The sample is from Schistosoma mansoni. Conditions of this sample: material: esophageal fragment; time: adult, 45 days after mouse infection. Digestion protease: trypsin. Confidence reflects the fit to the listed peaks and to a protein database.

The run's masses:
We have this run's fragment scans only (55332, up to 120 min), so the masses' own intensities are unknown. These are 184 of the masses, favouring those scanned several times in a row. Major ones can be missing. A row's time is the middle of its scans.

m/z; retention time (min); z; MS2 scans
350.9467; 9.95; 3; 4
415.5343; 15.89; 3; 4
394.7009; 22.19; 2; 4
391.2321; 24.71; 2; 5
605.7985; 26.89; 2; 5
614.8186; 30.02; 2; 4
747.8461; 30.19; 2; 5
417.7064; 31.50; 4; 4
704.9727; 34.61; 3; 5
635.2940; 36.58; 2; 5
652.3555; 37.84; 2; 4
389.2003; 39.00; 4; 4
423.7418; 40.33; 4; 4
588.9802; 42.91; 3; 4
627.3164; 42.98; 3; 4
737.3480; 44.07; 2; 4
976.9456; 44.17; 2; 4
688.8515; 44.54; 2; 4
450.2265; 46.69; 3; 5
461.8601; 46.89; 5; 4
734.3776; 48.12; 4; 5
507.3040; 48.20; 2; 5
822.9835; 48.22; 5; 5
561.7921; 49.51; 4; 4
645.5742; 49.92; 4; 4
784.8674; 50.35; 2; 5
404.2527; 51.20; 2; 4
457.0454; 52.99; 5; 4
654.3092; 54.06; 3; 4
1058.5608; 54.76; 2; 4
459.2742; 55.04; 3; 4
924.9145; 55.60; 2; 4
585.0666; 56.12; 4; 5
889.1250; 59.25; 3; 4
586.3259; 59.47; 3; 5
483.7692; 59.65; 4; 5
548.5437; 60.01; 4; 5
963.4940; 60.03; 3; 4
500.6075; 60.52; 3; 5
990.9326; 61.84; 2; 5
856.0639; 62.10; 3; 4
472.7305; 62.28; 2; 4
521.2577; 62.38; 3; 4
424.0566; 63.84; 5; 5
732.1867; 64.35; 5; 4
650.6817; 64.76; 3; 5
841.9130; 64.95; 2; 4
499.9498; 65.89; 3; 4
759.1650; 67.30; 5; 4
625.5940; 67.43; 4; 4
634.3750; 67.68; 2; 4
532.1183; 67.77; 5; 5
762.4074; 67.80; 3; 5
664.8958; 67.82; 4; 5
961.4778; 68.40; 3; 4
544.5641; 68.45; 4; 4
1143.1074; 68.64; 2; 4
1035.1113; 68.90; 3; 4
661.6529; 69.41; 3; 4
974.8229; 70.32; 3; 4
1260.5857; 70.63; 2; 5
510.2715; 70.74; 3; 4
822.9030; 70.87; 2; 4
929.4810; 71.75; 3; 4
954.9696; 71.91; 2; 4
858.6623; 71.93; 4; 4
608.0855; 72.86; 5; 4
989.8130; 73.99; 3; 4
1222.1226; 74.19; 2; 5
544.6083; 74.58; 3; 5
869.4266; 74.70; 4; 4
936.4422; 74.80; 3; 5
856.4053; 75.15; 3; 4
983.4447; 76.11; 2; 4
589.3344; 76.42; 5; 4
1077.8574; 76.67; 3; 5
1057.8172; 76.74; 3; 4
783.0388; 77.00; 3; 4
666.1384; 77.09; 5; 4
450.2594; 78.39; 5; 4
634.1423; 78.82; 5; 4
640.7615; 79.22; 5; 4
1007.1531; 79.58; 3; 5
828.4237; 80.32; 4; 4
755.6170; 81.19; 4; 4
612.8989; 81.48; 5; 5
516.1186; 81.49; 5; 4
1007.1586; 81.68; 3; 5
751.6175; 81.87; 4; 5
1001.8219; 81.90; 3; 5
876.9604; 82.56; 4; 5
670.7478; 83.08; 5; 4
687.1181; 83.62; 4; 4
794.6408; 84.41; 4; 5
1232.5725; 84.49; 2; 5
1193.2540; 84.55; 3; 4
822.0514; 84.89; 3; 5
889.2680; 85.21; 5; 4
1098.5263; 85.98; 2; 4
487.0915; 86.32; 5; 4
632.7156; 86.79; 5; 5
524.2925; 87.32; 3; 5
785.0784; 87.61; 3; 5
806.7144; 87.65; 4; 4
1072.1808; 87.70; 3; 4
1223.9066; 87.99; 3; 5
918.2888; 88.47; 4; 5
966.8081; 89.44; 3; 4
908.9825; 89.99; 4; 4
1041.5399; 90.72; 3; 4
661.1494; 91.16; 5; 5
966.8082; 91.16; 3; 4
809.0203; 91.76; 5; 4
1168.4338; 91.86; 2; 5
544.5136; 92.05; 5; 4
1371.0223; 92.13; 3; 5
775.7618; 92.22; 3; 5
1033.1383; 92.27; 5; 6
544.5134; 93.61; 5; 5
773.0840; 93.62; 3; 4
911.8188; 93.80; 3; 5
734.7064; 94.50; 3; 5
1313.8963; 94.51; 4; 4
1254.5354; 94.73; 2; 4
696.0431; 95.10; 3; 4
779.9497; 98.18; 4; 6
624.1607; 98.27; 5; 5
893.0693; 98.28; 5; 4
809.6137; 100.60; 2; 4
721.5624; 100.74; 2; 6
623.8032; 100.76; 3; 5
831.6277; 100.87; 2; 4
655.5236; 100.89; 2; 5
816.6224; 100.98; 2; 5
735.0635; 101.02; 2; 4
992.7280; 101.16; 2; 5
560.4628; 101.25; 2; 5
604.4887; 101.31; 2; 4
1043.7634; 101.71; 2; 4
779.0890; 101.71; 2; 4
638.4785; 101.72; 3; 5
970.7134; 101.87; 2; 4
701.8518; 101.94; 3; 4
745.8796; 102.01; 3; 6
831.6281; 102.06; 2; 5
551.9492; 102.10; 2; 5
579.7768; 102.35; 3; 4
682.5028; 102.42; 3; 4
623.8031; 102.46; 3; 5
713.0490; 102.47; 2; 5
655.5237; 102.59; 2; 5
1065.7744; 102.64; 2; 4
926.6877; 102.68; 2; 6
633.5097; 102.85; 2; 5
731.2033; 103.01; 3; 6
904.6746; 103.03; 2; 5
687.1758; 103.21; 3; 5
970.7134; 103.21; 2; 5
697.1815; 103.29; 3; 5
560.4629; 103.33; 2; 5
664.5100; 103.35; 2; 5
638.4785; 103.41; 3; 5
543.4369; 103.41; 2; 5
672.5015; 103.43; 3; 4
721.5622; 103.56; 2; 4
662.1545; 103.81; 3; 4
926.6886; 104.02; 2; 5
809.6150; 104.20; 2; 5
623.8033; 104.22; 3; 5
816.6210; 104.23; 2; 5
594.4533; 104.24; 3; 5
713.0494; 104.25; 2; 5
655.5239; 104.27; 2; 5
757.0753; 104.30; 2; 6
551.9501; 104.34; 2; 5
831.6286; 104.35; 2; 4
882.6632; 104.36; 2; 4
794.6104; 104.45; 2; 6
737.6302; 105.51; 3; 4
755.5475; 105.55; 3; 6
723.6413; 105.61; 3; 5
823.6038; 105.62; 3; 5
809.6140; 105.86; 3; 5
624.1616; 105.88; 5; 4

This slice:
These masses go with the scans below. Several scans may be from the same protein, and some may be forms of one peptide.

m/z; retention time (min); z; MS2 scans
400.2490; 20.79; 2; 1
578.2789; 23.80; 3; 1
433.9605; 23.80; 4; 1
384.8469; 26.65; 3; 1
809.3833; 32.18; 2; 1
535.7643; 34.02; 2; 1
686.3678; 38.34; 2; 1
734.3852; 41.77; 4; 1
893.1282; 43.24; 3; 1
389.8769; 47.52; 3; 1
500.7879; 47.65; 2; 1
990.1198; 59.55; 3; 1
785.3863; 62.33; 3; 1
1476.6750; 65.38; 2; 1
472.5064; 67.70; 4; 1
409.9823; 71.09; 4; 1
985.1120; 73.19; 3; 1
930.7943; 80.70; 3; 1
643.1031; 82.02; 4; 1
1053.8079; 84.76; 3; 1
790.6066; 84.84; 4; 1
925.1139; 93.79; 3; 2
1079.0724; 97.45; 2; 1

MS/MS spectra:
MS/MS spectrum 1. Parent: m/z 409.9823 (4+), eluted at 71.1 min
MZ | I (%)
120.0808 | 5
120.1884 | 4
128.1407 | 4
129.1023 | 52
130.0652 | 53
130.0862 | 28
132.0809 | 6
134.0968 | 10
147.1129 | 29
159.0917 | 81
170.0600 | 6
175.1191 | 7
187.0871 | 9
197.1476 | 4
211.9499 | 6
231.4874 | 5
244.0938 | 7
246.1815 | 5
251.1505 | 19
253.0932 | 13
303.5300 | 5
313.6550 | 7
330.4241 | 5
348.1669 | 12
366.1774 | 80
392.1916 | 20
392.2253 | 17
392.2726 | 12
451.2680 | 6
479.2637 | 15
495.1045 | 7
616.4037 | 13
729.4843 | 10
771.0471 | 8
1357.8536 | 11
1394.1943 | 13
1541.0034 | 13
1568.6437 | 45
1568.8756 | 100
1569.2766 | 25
Fragment ions: 147.1129 is y1, 246.1815 is y2, 616.4037 is y5, 729.4843 is y6, 251.1505 is b2, 366.1774 is b3, 479.2637 is b4, 129.1023 is y1-H2O, 130.0862 is y1-NH3, 348.1669 is b3-H2O, 451.2680 is a4, 159.0917 is imm W
Interpretation: IHDLWNELKEIVK
How sure: high
Alternative assignments: none in contention

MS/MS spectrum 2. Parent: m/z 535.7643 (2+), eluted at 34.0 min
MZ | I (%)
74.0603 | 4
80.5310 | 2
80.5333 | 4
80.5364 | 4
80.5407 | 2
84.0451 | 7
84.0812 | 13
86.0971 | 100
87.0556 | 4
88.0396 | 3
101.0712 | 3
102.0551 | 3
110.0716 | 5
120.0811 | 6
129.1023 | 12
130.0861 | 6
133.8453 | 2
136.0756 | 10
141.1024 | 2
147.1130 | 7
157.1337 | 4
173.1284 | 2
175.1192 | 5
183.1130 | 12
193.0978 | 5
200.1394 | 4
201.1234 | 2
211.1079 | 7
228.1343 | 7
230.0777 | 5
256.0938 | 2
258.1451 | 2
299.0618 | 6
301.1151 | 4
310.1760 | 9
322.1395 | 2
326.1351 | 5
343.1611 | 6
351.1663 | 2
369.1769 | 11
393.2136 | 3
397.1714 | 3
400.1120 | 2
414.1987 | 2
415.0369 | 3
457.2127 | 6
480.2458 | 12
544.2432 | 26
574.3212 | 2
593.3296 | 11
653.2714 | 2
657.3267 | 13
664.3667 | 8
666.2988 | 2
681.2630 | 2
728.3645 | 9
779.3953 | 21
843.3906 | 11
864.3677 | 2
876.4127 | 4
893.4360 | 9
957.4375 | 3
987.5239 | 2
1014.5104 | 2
Fragment ions: 147.1130 is y1, 310.1760 is y2, 457.2127 is y3, 544.2432 is y4, 657.3267 is y5, 728.3645 is y6, 843.3906 is y7, 957.4375 is y8, 228.1343 is b2, 343.1611 is b3, 414.1987 is b4, 129.1023 is y1-H2O, 130.0861 is y1-NH3, 393.2136 is y3-CH4SO, 480.2458 is y4-CH4SO, 593.3296 is y5-CH4SO, 664.3667 is y6-CH4SO, 779.3953 is y7-CH4SO, 893.4360 is y8-CH4SO, 211.1079 is b2-NH3, 326.1351 is b3-NH3, 397.1714 is b4-NH3, 200.1394 is a2, 173.1284 is internal LS-CO, 183.1130 is internal LS-H2O, 201.1234 is internal LS, 230.0777 is internal ND, 301.1151 is internal NDA, 84.0812 is imm K-NH3, 86.0971 is imm L/I, 87.0556 is imm N, 88.0396 is imm D, 136.0756 is imm Y
Interpretation: LNDALSM[Oxidation]YK
How sure: high
Alternative assignments: none in contention

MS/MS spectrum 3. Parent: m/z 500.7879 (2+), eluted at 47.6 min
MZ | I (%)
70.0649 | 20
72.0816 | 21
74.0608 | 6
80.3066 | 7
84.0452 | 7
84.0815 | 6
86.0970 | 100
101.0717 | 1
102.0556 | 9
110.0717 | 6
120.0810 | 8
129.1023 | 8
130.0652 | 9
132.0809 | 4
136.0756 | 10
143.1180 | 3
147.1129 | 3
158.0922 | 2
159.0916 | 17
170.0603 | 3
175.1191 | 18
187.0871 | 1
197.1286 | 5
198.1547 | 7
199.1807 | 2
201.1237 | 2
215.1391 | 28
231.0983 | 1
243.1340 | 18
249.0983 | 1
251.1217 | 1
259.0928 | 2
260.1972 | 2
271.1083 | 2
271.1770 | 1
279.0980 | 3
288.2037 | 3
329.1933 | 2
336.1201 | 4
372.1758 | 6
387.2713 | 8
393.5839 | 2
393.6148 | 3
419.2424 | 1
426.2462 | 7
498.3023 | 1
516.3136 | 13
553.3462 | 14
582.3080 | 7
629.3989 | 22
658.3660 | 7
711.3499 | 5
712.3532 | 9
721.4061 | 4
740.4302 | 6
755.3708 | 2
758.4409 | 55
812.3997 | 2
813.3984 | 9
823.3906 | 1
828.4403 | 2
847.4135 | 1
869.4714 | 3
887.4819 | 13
Fragment ions: 175.1191 is y1, 288.2037 is y2, 387.2713 is y3, 516.3136 is y4, 629.3989 is y5, 758.4409 is y6, 887.4819 is y7, 243.1340 is b2, 372.1758 is b3, 158.0922 is y1-NH3, 271.1770 is y2-NH3, 498.3023 is y4-H2O, 740.4302 is y6-H2O, 869.4714 is y7-H2O, 215.1391 is a2, 231.0983 is internal EE-CO, 259.0928 is internal EE, 72.0816 is imm V, 84.0452 is imm E-H2O, 86.0970 is imm L/I, 102.0556 is imm E
Interpretation: LEELEVLR
How sure: low
Alternative assignments: IEELEVIR (low)
The sequence fits with Ile and with Leu.
Further peaks fit a co-eluting peptide: WTEYLMR/2 at m/z 499.74, with 419.2424 is y3, 582.3080 is y4, 711.3499 is y5, 812.3997 is y6

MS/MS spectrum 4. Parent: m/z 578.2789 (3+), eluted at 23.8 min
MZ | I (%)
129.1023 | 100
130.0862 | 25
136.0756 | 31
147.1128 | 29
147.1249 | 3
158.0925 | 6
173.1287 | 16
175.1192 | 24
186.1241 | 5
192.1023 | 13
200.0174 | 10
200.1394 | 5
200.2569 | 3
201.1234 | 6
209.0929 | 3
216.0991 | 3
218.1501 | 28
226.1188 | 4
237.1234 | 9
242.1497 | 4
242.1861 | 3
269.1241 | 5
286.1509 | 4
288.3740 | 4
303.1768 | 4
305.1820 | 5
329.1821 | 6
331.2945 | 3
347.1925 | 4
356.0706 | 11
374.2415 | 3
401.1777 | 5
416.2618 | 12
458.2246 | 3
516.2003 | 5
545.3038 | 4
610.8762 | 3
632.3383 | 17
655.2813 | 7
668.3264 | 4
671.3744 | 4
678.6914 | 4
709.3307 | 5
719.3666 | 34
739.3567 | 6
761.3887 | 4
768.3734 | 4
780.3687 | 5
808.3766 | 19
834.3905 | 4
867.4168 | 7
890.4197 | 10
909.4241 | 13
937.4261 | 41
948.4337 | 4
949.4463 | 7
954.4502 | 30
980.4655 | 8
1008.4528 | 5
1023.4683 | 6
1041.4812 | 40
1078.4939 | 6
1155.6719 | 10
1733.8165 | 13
Fragment ions: 175.1192 is y1, 303.1768 is y2, 416.2618 is y3, 545.3038 is y4, 632.3383 is y5, 719.3666 is y6, 834.3905 is y7, 948.4337 is y8, 286.1509 is b2, 401.1777 is b3, 516.2003 is b4, 158.0925 is y1-NH3, 269.1241 is b2-NH3, 655.2813 is b5-NH3
Interpretation: ERDDRLNDSSELQR
How sure: high
Alternative assignments: none in contention

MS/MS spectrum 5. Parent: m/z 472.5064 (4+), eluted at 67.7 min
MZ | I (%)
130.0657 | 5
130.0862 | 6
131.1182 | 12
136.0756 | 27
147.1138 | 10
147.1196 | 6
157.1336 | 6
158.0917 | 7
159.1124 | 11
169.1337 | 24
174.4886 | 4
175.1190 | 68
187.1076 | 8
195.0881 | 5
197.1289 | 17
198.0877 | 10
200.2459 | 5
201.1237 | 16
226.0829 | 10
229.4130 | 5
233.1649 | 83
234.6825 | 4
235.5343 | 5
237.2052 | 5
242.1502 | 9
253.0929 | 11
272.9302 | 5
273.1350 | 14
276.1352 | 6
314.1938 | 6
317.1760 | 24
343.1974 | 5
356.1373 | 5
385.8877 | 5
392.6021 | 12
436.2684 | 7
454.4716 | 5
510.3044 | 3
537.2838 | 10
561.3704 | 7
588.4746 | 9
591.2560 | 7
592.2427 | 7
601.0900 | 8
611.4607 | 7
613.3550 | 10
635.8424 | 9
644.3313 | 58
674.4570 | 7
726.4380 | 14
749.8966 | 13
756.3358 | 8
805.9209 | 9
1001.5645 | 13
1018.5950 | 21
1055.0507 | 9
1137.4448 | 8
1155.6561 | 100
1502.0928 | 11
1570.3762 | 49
Fragment ions: 175.1190 is y1, 436.2684 is y6(2+), 1018.5950 is y7, 1155.6561 is y8, 385.8877 is y8(3+), 635.8424 is y9(2+), 749.8966 is y11(2+), 158.0917 is y1-NH3, 314.1938 is y2-NH3, 613.3550 is y4-NH3, 726.4380 is y5-NH3, 1001.5645 is y7-NH3, 233.1649 is a2, 242.1502 is internal LQ, 253.0929 is internal DH, 276.1352 is internal FQ
Interpretation: FLQDLDHFQIWLRR
How sure: fairly high
Alternative assignments: none in contention

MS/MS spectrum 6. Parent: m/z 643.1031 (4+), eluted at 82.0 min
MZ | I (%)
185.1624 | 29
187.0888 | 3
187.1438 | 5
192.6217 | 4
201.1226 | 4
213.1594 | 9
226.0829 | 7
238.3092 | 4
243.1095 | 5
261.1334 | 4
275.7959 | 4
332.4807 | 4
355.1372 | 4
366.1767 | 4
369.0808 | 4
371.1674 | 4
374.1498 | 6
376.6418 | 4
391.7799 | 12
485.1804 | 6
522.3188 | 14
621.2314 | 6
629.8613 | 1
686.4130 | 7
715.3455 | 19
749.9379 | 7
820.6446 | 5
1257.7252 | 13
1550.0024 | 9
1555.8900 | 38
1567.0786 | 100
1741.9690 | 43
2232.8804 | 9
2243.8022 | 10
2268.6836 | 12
Fragment ions: 522.3188 is y8(2+), 1257.7252 is y10, 749.9379 is y12(2+), 1555.8900 is y13, 1741.9690 is y14, 213.1594 is b2, 715.3455 is b6, 185.1624 is a2, 243.1095 is internal NQ, 374.1498 is internal MNQ
Interpretation: IVEMNQLWGQLVDLITERKQR
How sure: fairly high
Alternative assignments: none in contention

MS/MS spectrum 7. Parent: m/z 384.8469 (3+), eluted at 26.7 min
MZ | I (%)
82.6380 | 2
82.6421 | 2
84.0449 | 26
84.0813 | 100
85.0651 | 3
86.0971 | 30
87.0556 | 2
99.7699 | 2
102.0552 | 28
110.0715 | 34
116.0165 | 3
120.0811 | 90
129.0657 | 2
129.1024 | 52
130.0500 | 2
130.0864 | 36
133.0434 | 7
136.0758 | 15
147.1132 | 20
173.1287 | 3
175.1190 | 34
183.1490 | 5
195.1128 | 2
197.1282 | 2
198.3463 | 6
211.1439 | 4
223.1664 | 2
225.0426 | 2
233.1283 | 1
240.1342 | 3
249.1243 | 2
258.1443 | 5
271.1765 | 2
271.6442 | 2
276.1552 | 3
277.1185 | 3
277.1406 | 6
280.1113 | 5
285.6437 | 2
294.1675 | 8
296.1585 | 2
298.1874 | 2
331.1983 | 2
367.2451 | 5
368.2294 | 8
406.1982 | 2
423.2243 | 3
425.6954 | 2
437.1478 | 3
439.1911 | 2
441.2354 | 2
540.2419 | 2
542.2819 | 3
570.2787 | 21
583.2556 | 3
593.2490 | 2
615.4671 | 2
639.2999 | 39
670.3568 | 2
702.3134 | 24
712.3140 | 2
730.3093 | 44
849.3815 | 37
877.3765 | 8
Fragment ions: 147.1132 is y1, 276.1552 is y2, 423.2243 is y3, 583.2556 is y4, 294.1675 is b2, 441.2354 is b3, 570.2787 is b4, 285.6437 is b4(2+), 730.3093 is b5, 877.3765 is b6, 439.1911 is b6(2+), 129.1024 is y1-H2O, 130.0864 is y1-NH3, 258.1443 is y2-H2O, 406.1982 is y3-NH3, 277.1406 is b2-NH3, 542.2819 is a4, 702.3134 is a5, 849.3815 is a6, 437.1478 is internal FEC[Carbamidomethyl], 593.2490 is internal RFEC[Carbamidomethyl], 84.0449 is imm E-H2O, 84.0813 is imm K-NH3, 102.0552 is imm E, 110.0715 is imm H, 120.0811 is imm F, 133.0434 is imm C(cam)
Interpretation: HRFEC[Carbamidomethyl]FEK
How sure: high
Alternative assignments: none in contention

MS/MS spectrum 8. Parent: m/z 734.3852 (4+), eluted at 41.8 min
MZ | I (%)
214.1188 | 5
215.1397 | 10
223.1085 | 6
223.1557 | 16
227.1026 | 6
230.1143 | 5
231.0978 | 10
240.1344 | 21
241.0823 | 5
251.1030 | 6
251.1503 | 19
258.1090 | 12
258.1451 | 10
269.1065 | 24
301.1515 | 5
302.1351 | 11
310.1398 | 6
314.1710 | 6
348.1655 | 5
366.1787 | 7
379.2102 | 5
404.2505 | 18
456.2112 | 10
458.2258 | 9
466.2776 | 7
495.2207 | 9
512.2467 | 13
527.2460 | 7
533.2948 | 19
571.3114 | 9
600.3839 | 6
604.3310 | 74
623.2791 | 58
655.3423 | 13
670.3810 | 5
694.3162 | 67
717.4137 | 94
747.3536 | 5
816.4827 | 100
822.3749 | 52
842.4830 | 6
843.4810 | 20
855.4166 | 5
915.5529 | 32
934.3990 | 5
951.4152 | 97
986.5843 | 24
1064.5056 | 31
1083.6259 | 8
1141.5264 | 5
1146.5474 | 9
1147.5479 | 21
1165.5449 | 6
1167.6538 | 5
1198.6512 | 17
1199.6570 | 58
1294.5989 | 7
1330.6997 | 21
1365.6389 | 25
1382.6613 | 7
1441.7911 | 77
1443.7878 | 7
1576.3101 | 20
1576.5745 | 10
Fragment ions: 404.2505 is y3, 533.2948 is y4, 604.3310 is y5, 717.4137 is y6, 816.4827 is y7, 915.5529 is y8, 986.5843 is y9, 1441.7911 is y13, 251.1503 is b2, 366.1787 is b3, 495.2207 is b4, 623.2791 is b5, 694.3162 is b6, 822.3749 is b7, 951.4152 is b8, 1064.5056 is b9, 1165.5449 is b10, 1294.5989 is b11, 1365.6389 is b12, 258.1451 is y2-H2O, 348.1655 is b3-H2O, 934.3990 is b8-NH3, 1147.5479 is b10-H2O, 223.1557 is a2, 215.1397 is internal LT, 227.1026 is internal PE, 230.1143 is internal TQ, 231.0978 is internal TE, 258.1090 is internal EQ, 301.1515 is internal TQA, 302.1351 is internal TEA, 314.1710 is internal IAE, 456.2112 is internal PETQ, 458.2258 is internal AEKE, 527.2460 is internal PETQA
Interpretation: HLDEQAQELTEAKPETQAVVIAEKEK
How sure: high
Alternative assignments: none in contention

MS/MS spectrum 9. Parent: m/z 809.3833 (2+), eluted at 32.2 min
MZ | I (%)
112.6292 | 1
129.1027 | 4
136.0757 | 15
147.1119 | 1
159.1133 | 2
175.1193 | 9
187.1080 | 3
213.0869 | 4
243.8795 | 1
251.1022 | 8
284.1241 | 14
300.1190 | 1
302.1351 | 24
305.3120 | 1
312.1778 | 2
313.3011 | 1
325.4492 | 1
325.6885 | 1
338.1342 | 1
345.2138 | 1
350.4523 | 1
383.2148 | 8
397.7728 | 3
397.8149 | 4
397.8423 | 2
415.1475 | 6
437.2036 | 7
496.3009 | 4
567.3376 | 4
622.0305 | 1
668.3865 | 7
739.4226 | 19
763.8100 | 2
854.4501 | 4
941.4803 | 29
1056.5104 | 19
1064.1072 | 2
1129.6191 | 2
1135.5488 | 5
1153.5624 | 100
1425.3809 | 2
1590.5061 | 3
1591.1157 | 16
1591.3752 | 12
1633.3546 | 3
Fragment ions: 175.1193 is y1, 312.1778 is y2, 383.2148 is y3, 496.3009 is y4, 567.3376 is y5, 668.3865 is y6, 739.4226 is y7, 854.4501 is y8, 941.4803 is y9, 1056.5104 is y10, 1153.5624 is y11, 187.1080 is b2, 302.1351 is b3, 1135.5488 is y11-H2O, 284.1241 is b3-H2O, 159.1133 is a2, 213.0869 is internal PD, 300.1190 is internal PDS, 415.1475 is internal PDSD, 136.0757 is imm Y
Interpretation: VSDYPDSDATAIAHR
How sure: high
Alternative assignments: none in contention

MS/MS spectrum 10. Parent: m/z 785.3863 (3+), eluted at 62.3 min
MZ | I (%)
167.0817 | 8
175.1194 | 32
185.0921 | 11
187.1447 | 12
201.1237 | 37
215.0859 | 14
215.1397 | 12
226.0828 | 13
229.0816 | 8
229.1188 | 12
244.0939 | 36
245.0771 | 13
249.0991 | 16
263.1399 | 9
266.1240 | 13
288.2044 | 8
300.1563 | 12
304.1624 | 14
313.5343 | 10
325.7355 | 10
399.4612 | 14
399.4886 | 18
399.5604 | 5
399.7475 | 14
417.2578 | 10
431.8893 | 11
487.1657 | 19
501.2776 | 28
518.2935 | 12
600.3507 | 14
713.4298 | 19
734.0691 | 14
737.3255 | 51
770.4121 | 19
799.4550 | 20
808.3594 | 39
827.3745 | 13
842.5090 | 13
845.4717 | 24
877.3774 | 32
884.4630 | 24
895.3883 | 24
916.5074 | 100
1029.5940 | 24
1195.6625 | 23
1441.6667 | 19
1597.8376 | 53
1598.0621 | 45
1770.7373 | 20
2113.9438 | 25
Fragment ions: 518.2935 is y4, 845.4717 is y7, 916.5074 is y8, 1029.5940 is y9, 266.1240 is b2, 737.3255 is b6, 808.3594 is b7, 895.3883 is b8, 249.0991 is b2-NH3, 877.3774 is b8-H2O, 300.1563 is internal LAD
Interpretation: HQDELNASWNELADLVDKQK isolated at M+1
How sure: fairly high
Alternative assignments: none in contention

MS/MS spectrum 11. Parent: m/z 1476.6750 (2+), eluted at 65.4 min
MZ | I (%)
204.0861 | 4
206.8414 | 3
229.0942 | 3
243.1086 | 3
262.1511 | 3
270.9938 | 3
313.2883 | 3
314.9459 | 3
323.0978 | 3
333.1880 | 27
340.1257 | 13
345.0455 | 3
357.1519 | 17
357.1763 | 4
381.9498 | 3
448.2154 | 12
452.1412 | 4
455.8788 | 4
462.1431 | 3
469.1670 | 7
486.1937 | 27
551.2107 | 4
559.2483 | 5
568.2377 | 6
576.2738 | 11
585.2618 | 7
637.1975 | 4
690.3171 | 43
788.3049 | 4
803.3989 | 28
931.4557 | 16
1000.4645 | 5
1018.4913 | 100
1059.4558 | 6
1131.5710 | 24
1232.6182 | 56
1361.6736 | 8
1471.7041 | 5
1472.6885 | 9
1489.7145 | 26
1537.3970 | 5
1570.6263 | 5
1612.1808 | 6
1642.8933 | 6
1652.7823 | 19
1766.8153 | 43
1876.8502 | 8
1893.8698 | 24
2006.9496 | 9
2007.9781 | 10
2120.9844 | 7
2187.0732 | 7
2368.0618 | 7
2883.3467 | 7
Fragment ions: 262.1511 is y2, 333.1880 is y3, 448.2154 is y4, 576.2738 is y5, 690.3171 is y6, 803.3989 is y7, 931.4557 is y8, 1018.4913 is y9, 1131.5710 is y10, 1232.6182 is y11, 1361.6736 is y12, 1489.7145 is y13, 1652.7823 is y14, 1766.8153 is y15, 2007.9781 is y17, 2368.0618 is y20, 229.0942 is b2, 357.1519 is b3, 486.1937 is b4, 585.2618 is b5, 559.2483 is y5-NH3, 1471.7041 is y13-H2O, 1472.6885 is y13-NH3, 340.1257 is b3-NH3, 469.1670 is b4-NH3, 568.2377 is b5-NH3, 243.1086 is internal NQ, 357.1763 is internal QEV
Interpretation: NNQEVMDNLQNYQETISQLNQDASR
How sure: high
Alternative assignments: none in contention

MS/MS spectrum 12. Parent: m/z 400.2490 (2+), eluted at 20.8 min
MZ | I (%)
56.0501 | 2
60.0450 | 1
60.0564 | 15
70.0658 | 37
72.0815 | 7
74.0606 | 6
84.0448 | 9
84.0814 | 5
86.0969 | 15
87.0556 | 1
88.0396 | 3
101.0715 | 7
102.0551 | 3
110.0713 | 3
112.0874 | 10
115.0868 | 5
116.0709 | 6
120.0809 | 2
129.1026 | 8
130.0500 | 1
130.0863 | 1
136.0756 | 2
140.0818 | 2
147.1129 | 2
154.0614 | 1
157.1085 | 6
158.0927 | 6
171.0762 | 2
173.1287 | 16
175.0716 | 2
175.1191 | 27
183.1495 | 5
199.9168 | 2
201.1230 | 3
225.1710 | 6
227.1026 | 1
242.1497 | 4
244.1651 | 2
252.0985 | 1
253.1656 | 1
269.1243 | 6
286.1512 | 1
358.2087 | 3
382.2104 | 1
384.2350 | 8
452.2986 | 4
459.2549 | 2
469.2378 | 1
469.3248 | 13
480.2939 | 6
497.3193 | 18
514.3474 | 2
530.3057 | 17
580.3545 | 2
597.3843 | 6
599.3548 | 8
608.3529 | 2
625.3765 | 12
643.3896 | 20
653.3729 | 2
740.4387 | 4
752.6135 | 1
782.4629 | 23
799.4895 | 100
Fragment ions: 175.1191 is y1, 530.3057 is y5, 643.3896 is y6, 384.2350 is b4, 497.3193 is b5, 625.3765 is b6, 157.1085 is y1-H2O, 158.0927 is y1-NH3, 286.1512 is y2-NH3, 253.1656 is b2-NH3, 480.2939 is b5-NH3, 608.3529 is b6-NH3, 469.3248 is a5, 597.3843 is a6, 799.4895 is precursor, 84.0448 is imm Q-NH3, 86.0969 is imm L/I, 101.0715 is imm Q, 112.0874 is imm R-NH3
Interpretation: RLGGLQR
How sure: high
Alternative assignments: none in contention

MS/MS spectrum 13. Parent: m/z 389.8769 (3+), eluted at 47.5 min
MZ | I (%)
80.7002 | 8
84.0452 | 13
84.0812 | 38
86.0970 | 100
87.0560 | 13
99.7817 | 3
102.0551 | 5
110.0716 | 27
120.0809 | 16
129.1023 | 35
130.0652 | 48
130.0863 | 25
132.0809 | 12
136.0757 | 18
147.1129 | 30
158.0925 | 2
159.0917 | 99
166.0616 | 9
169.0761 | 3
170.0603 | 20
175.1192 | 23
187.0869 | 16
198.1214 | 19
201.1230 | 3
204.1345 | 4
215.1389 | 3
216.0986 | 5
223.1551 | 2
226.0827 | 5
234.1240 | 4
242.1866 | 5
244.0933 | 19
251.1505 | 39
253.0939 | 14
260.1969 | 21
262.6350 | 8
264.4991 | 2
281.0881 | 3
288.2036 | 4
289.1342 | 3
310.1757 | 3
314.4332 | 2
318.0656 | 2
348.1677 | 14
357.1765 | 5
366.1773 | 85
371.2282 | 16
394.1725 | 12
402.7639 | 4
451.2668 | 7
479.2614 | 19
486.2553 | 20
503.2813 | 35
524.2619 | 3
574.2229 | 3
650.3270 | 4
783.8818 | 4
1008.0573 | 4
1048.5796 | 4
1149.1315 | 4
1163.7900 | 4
Compared with scan 1, the neutral mass is about 469.29 Da lighter. Recurring here: that scan's b2, b3, b4 and y1. Shifted by that mass: scan 1's y6 to 260.1969 (y2 here).
Fragment ions: 147.1129 is y1, 260.1969 is y2, 503.2813 is y4, 251.1505 is b2, 366.1773 is b3, 479.2614 is b4, 129.1023 is y1-H2O, 130.0863 is y1-NH3, 242.1866 is y2-H2O, 371.2282 is y3-H2O, 486.2553 is y4-NH3, 348.1677 is b3-H2O, 223.1551 is a2, 451.2668 is a4, 216.0986 is internal NE-CO, 226.0827 is internal NE-H2O, 244.0933 is internal NE, 253.0939 is internal HD, 357.1765 is internal NEL, 84.0452 is imm E-H2O, 84.0812 is imm K-NH3, 86.0970 is imm L/I, 87.0560 is imm N, 102.0551 is imm E, 110.0716 is imm H, 159.0917 is imm W
Interpretation: IHDLWNELK
How sure: high
Alternative assignments: none in contention

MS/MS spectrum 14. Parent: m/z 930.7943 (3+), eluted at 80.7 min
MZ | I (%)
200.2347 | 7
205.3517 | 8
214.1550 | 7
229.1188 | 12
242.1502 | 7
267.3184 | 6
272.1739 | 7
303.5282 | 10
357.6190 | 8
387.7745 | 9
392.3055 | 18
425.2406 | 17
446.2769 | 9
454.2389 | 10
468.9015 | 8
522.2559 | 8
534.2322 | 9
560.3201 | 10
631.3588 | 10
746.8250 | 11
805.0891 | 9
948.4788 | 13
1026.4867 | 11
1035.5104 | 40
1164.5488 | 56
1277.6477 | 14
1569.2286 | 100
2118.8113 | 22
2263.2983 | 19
Fragment ions: 446.2769 is y3, 560.3201 is y4, 631.3588 is y5, 948.4788 is y8, 1035.5104 is y9, 1164.5488 is y10, 1277.6477 is y11, 242.1502 is b2, 214.1550 is a2, 534.2322 is internal QYNQ
Interpretation: QLDLSYQYNQFLIESSETANWIK
How sure: fairly high
Alternative assignments: none in contention

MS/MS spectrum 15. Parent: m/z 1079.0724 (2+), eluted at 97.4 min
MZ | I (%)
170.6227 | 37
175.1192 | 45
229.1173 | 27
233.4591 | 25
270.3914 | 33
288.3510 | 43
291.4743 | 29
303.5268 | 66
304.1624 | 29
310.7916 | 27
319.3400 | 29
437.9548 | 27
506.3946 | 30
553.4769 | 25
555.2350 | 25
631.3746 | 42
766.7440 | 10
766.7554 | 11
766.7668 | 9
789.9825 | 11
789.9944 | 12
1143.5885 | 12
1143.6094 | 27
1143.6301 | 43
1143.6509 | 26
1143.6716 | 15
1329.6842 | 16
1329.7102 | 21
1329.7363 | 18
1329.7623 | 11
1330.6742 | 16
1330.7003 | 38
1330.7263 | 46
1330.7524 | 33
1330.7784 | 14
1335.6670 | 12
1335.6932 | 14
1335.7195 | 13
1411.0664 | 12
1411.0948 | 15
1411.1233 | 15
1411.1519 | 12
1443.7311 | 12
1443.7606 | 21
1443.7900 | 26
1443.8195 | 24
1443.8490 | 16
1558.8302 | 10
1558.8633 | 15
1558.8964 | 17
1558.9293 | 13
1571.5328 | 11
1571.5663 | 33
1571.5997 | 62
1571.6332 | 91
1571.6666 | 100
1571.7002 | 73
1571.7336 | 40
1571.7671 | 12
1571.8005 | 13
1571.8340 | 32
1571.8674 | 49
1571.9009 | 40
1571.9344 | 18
Fragment ions: 175.1192 is y1, 304.1624 is y2, 631.3746 is y5, 1143.6301 is y10, 1329.7102 is y11
Interpretation: IVEMNQLWGQLVDLITER
How sure: fairly high
Alternative assignments: none in contention

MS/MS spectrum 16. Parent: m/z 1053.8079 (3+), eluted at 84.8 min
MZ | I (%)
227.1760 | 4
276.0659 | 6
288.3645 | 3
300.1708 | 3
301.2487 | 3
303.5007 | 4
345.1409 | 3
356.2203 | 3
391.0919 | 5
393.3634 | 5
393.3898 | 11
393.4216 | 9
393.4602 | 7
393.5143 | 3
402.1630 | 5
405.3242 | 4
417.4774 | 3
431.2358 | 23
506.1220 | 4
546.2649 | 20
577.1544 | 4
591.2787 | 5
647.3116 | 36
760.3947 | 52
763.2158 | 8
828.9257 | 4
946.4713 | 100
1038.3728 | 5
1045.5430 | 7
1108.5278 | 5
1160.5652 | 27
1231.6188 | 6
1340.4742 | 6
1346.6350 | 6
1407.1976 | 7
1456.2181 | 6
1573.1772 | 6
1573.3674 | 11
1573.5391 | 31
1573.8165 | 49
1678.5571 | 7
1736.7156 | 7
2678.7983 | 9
Fragment ions: 431.2358 is y3, 546.2649 is y4, 647.3116 is y5, 760.3947 is y6, 946.4713 is y7, 1045.5430 is y8, 1160.5652 is y9, 1231.6188 is y10, 1346.6350 is y11, 1736.7156 is y14, 227.1760 is b2, 356.2203 is b3, 1108.5278 is b9, 276.0659 is internal DC[Carbamidomethyl], 300.1708 is internal WL, 345.1409 is internal ESQ, 391.0919 is internal DC[Carbamidomethyl]D, 506.1220 is internal DC[Carbamidomethyl]DD
Interpretation: LIESQDFFQLMADC[Carbamidomethyl]DDADVWLTDQQR
How sure: high
Alternative assignments: none in contention

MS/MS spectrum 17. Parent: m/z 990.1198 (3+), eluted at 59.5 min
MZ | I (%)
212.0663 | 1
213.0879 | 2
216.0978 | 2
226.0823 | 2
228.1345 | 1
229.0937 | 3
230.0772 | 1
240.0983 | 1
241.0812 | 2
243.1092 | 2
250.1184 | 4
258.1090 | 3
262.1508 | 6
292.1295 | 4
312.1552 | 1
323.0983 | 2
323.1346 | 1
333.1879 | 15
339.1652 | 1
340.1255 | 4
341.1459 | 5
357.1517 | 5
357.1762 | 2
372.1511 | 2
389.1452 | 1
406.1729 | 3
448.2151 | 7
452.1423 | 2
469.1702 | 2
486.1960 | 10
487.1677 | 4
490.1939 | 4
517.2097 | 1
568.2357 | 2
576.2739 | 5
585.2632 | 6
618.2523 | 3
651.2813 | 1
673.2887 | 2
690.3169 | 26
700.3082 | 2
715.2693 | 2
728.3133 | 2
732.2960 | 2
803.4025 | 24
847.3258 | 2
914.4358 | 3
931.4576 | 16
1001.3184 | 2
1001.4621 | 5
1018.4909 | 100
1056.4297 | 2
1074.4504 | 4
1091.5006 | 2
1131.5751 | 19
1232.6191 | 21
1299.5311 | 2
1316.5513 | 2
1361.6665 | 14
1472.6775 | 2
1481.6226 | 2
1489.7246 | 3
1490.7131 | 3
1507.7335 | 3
Against scan 11, the neutral mass is about 16.00 Da heavier. The peaks in common include scan 11's y6, y7, y8, y9, y10, y11, y12 and y13.
Fragment ions: 262.1508 is y2, 333.1879 is y3, 448.2151 is y4, 576.2739 is y5, 690.3169 is y6, 803.4025 is y7, 931.4576 is y8, 1018.4909 is y9, 1131.5751 is y10, 1232.6191 is y11, 1361.6665 is y12, 1489.7246 is y13, 229.0937 is b2, 357.1517 is b3, 486.1960 is b4, 585.2632 is b5, 732.2960 is b6, 847.3258 is b7, 1074.4504 is b9, 1316.5513 is b11, 216.0978 is y4-NH3(2+), 673.2887 is y6-NH3, 914.4358 is y8-NH3, 1001.4621 is y9-NH3, 212.0663 is b2-NH3, 340.1255 is b3-NH3, 469.1702 is b4-NH3, 568.2357 is b5-NH3, 715.2693 is b6-NH3, 1299.5311 is b11-NH3, 228.1345 is internal NL, 230.0772 is internal DN, 240.0983 is internal QE-H2O, 243.1092 is internal NQ, 258.1090 is internal QE, 292.1295 is internal YQ, 339.1652 is internal QEV-H2O, 357.1762 is internal QEV, 372.1511 is internal NQE, 406.1729 is internal QNY, 490.1939 is internal M[Oxidation]DNL
Interpretation: NNQEVM[Oxidation]DNLQNYQETISQLNQDASR
How sure: high
Alternative assignments: none in contention

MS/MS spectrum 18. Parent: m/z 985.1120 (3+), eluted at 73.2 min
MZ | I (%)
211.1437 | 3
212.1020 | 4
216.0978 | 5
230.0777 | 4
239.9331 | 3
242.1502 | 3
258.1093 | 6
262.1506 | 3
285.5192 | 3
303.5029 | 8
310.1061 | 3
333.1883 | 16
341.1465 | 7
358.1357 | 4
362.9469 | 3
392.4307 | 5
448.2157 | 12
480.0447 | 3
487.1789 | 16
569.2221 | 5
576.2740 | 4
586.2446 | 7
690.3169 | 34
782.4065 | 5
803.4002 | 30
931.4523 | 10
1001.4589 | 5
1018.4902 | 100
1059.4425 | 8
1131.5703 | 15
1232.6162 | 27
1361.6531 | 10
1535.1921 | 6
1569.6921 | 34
Against scan 11, the neutral mass is about 0.98 Da heavier. Shared peaks include scan 11's y5, y6, y7, y8, y9, y10, y11 and y12. Moved by the same mass: scan 11's b2 to 230.0777, b3 to 358.1357, b4 to 487.1789, b5 to 586.2446.
Fragment ions: 262.1506 is y2, 333.1883 is y3, 448.2157 is y4, 576.2740 is y5, 690.3169 is y6, 803.4002 is y7, 931.4523 is y8, 1018.4902 is y9, 1131.5703 is y10, 1232.6162 is y11, 1361.6531 is y12, 230.0777 is b2, 358.1357 is b3, 487.1789 is b4, 586.2446 is b5, 1059.4425 is b9, 216.0978 is y4-NH3(2+), 1001.4589 is y9-NH3, 569.2221 is b5-NH3, 242.1502 is internal LQ, 258.1093 is internal QE
Interpretation: N[Deamidated]NQEVMDNLQNYQETISQLNQDASR
How sure: low
Alternative assignments: NN[Deamidated]QEVMDNLQNYQETISQLNQDASR (low)
The fragments leave the site open.

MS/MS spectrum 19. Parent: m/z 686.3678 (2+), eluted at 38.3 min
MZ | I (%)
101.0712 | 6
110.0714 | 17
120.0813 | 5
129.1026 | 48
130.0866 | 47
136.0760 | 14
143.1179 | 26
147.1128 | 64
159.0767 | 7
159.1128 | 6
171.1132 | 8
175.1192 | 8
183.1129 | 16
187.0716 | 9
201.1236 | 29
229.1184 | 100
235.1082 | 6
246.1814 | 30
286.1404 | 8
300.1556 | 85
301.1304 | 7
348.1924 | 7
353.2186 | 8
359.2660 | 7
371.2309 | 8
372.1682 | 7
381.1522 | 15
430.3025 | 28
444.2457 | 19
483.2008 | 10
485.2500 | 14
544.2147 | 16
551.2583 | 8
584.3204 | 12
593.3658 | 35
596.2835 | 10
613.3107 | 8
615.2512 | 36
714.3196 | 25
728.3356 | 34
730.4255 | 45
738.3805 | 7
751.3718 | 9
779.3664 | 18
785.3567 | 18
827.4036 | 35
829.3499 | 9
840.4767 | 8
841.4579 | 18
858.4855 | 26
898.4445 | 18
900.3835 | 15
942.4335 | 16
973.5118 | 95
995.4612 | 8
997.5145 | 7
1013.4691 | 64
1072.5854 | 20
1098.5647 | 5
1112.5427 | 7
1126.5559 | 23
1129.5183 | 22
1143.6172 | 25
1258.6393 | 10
Fragment ions: 147.1128 is y1, 246.1814 is y2, 359.2660 is y3, 430.3025 is y4, 593.3658 is y5, 730.4255 is y6, 858.4855 is y7, 973.5118 is y8, 1072.5854 is y9, 1143.6172 is y10, 1258.6393 is y11, 229.1184 is b2, 300.1556 is b3, 779.3664 is b7, 942.4335 is b8, 1013.4691 is b9, 1126.5559 is b10, 613.3107 is b11(2+), 129.1026 is y1-H2O, 130.0866 is y1-NH3, 841.4579 is y7-NH3, 995.4612 is b9-H2O, 201.1236 is a2, 751.3718 is a7, 1098.5647 is a10, 143.1179 is internal AV-CO, 159.0767 is internal DA-CO, 171.1132 is internal AV, 187.0716 is internal DA, 235.1082 is internal YA, 286.1404 is internal DAV, 301.1304 is internal HY, 348.1924 is internal YAL, 372.1682 is internal HYA, 381.1522 is internal DQH, 485.2500 is internal HYAL, 544.2147 is internal DQHY, 101.0712 is imm Q, 110.0714 is imm H, 136.0760 is imm Y
Interpretation: LDAVDQHYALVK
How sure: high
Alternative assignments: none in contention

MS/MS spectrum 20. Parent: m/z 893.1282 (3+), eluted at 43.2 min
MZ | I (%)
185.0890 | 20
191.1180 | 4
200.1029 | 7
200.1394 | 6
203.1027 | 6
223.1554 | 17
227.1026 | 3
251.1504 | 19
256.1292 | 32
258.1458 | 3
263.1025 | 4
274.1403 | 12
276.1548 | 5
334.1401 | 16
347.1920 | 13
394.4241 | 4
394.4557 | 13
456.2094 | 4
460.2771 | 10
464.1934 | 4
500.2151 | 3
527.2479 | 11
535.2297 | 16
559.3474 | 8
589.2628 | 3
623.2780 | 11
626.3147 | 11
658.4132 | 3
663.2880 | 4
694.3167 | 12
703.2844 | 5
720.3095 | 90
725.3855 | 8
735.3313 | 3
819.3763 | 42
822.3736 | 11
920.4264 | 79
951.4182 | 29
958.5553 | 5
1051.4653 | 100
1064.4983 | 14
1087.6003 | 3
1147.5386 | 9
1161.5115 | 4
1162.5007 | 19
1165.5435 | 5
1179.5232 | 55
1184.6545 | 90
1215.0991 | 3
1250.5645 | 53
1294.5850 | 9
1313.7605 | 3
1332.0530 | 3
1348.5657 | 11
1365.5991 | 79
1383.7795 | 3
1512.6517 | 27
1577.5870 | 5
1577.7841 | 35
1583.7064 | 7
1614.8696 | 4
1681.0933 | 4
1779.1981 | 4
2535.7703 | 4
Relative to scan 8, the neutral mass is about 257.15 Da lighter. The peaks in common include that scan's b2, b5, b6, b7, b8, b9, b10 and b11. Shifted by that mass: that scan's y5 to 347.1920 (y3 here), y7 to 559.3474 (y5 here), y8 to 658.4132 (y6 here), y13 to 1184.6545 (y11 here).
Fragment ions: 276.1548 is y2, 347.1920 is y3, 460.2771 is y4, 559.3474 is y5, 658.4132 is y6, 958.5553 is y9, 1087.6003 is y10, 1184.6545 is y11, 1383.7795 is y13, 251.1504 is b2, 623.2780 is b5, 694.3167 is b6, 822.3736 is b7, 951.4182 is b8, 1064.4983 is b9, 1165.5435 is b10, 1294.5850 is b11, 258.1458 is y2-H2O, 1147.5386 is b10-H2O, 223.1554 is a2, 456.2094 is internal PETQ, 527.2479 is internal PETQA, 626.3147 is internal PETQAV
Interpretation: HLDEQAQELTEAKPETQAVVIAEK
How sure: high
Alternative assignments: none in contention
Further peaks fit a co-eluting peptide: TTAFDAQMTVGQAC[Carbamidomethyl]ER/2 at m/z 893.40, with 203.1027 is b2, 274.1403 is b3, 464.1934 is y3, 535.2297 is y4, 663.2880 is y5, 720.3095 is y6, 735.3313 is b7, 819.3763 is y7, 920.4264 is y8, 1051.4653 is y9, 1179.5232 is y10, 1250.5645 is y11, 1512.6517 is y13

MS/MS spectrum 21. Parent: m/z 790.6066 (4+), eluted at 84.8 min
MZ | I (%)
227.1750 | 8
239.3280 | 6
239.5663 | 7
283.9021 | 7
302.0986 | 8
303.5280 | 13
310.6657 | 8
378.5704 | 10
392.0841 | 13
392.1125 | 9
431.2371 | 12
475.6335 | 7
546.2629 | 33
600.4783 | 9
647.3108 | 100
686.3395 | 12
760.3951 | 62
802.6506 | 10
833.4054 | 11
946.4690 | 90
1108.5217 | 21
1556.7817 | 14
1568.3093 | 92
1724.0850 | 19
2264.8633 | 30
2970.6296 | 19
The same neutral mass as scan 16, at another charge and at about the same time. Recurring here: scan 16's b2, b9, y3, y4, y5, y6 and y7.
Fragment ions: 431.2371 is y3, 546.2629 is y4, 647.3108 is y5, 760.3951 is y6, 946.4690 is y7, 227.1750 is b2, 686.3395 is b6, 833.4054 is b7, 1108.5217 is b9, 302.0986 is internal DDA
Interpretation: LIESQDFFQLMADC[Carbamidomethyl]DDADVWLTDQQR
How sure: fairly high
Alternative assignments: none in contention

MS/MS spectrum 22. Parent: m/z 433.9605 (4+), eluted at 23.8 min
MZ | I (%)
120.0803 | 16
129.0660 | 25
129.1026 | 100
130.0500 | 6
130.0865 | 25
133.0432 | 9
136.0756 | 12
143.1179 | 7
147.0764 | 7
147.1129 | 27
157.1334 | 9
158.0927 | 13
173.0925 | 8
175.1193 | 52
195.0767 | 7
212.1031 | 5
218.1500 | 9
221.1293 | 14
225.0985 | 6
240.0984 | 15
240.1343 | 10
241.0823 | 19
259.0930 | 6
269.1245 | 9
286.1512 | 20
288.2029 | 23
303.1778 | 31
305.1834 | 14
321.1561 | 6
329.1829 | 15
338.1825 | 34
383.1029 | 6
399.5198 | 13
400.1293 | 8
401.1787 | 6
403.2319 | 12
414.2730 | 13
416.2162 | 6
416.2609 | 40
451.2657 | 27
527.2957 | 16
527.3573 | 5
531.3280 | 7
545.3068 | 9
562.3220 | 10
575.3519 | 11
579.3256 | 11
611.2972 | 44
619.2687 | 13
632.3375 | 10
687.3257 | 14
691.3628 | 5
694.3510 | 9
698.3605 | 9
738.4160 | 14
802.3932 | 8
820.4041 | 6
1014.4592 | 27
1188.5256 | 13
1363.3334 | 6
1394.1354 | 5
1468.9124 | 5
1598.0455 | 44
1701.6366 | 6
Same neutral mass as scan 4, at another charge and at about the same time. Recurring here: scan 4's b2, b3, y1, y2, y3, y4 and y5.
Fragment ions: 175.1193 is y1, 303.1778 is y2, 416.2609 is y3, 545.3068 is y4, 632.3375 is y5, 802.3932 is y13(2+), 286.1512 is b2, 401.1787 is b3, 1014.4592 is b8, 1188.5256 is b10, 158.0927 is y1-NH3, 527.2957 is y4-H2O, 269.1245 is b2-NH3
Interpretation: ERDDRLNDSSELQR
How sure: high
Alternative assignments: none in contention

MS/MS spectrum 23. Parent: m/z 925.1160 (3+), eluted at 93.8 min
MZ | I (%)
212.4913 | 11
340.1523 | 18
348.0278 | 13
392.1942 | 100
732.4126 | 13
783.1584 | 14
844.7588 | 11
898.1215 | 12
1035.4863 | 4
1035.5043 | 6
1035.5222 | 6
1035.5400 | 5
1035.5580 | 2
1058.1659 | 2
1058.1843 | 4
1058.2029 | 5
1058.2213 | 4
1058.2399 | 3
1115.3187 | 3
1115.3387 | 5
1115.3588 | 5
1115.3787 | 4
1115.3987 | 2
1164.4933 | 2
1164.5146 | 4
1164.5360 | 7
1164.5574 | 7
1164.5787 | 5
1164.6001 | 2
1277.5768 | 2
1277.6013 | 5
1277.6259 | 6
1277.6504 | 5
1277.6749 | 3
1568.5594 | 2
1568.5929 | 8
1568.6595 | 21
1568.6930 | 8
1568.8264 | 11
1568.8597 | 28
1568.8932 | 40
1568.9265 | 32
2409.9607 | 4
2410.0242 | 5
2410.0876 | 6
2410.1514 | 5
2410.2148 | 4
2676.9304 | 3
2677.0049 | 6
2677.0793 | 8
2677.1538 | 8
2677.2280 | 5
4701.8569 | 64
Relative to scan 14, this peptide measures about 17.03 Da lighter. Shared peaks include scan 14's y9, y10 and y11.
Fragment ions: 732.4126 is y6, 1035.5043 is y9, 1164.5574 is y10, 1277.6259 is y11, 340.1523 is b3
Interpretation: [Gln->pyro-Glu]-QLDLSYQYNQFLIESSETANWIK
How sure: low
Alternative assignments: none in contention

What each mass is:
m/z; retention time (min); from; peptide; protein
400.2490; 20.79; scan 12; RLGGLQR; Spectrin beta chain (A0A3Q0KNV9)
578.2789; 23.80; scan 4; ERDDRLNDSSELQR; Spectrin beta chain (A0A3Q0KNV9)
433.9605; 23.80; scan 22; ERDDRLNDSSELQR; Spectrin beta chain (A0A3Q0KNV9)
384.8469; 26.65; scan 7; HRFEC[Carbamidomethyl]FEK; Spectrin beta chain (A0A3Q0KNV9)
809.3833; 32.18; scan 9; VSDYPDSDATAIAHR; Spectrin beta chain (A0A3Q0KNV9)
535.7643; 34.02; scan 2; LNDALSM[Oxidation]YK; Spectrin beta chain (A0A3Q0KNV9)
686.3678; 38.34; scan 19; LDAVDQHYALVK; Spectrin beta chain (A0A3Q0KNV9)
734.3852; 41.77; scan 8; HLDEQAQELTEAKPETQAVVIAEKEK; Spectrin beta chain (A0A3Q0KNV9)
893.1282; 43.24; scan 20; HLDEQAQELTEAKPETQAVVIAEK; Spectrin beta chain (A0A3Q0KNV9)
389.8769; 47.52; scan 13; IHDLWNELK; Spectrin beta chain (A0A3Q0KNV9)
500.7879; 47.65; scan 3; LEELEVLR (I or L uncertain); Spectrin beta chain (A0A3Q0KNV9)
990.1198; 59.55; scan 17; NNQEVM[Oxidation]DNLQNYQETISQLNQDASR; Spectrin beta chain (A0A3Q0KNV9)
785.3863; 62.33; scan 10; HQDELNASWNELADLVDKQK isolated at M+1; Spectrin beta chain (A0A3Q0KNV9)
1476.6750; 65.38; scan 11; NNQEVMDNLQNYQETISQLNQDASR; Spectrin beta chain (A0A3Q0KNV9)
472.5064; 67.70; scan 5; FLQDLDHFQIWLRR; Spectrin beta chain (A0A3Q0KNV9)
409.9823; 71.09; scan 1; IHDLWNELKEIVK; Spectrin beta chain (A0A3Q0KNV9)
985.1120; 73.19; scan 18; N[Deamidated]NQEVMDNLQNYQETISQLNQDASR (site uncertain); Spectrin beta chain (A0A3Q0KNV9)
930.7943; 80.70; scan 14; QLDLSYQYNQFLIESSETANWIK; Spectrin beta chain (A0A3Q0KNV9)
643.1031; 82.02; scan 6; IVEMNQLWGQLVDLITERKQR; Spectrin beta chain (A0A3Q0KNV9)
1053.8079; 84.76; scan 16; LIESQDFFQLMADC[Carbamidomethyl]DDADVWLTDQQR; Spectrin beta chain (A0A3Q0KNV9)
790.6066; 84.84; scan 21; LIESQDFFQLMADC[Carbamidomethyl]DDADVWLTDQQR; Spectrin beta chain (A0A3Q0KNV9)
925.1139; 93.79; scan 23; [Gln->pyro-Glu]-QLDLSYQYNQFLIESSETANWIK (uncertain); Spectrin beta chain (A0A3Q0KNV9), if the peptide is right
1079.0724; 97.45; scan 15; IVEMNQLWGQLVDLITER; Spectrin beta chain (A0A3Q0KNV9)

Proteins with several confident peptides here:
- Scans 1, 2, 3, 4, 5, 6, 7, 8, 9, 10, 11, 12, 13, 14, 15, 16, 17, 18, 19, 20, 21 and 22: 18 peptides of Spectrin beta chain (A0A3Q0KNV9). These scans cover residues 723-769, 789-840, 850-858, 886-901, 934-953, 955-977, 1002-1008 and 1019-1085 of its 2340 residues. Scan 23 may belong here too.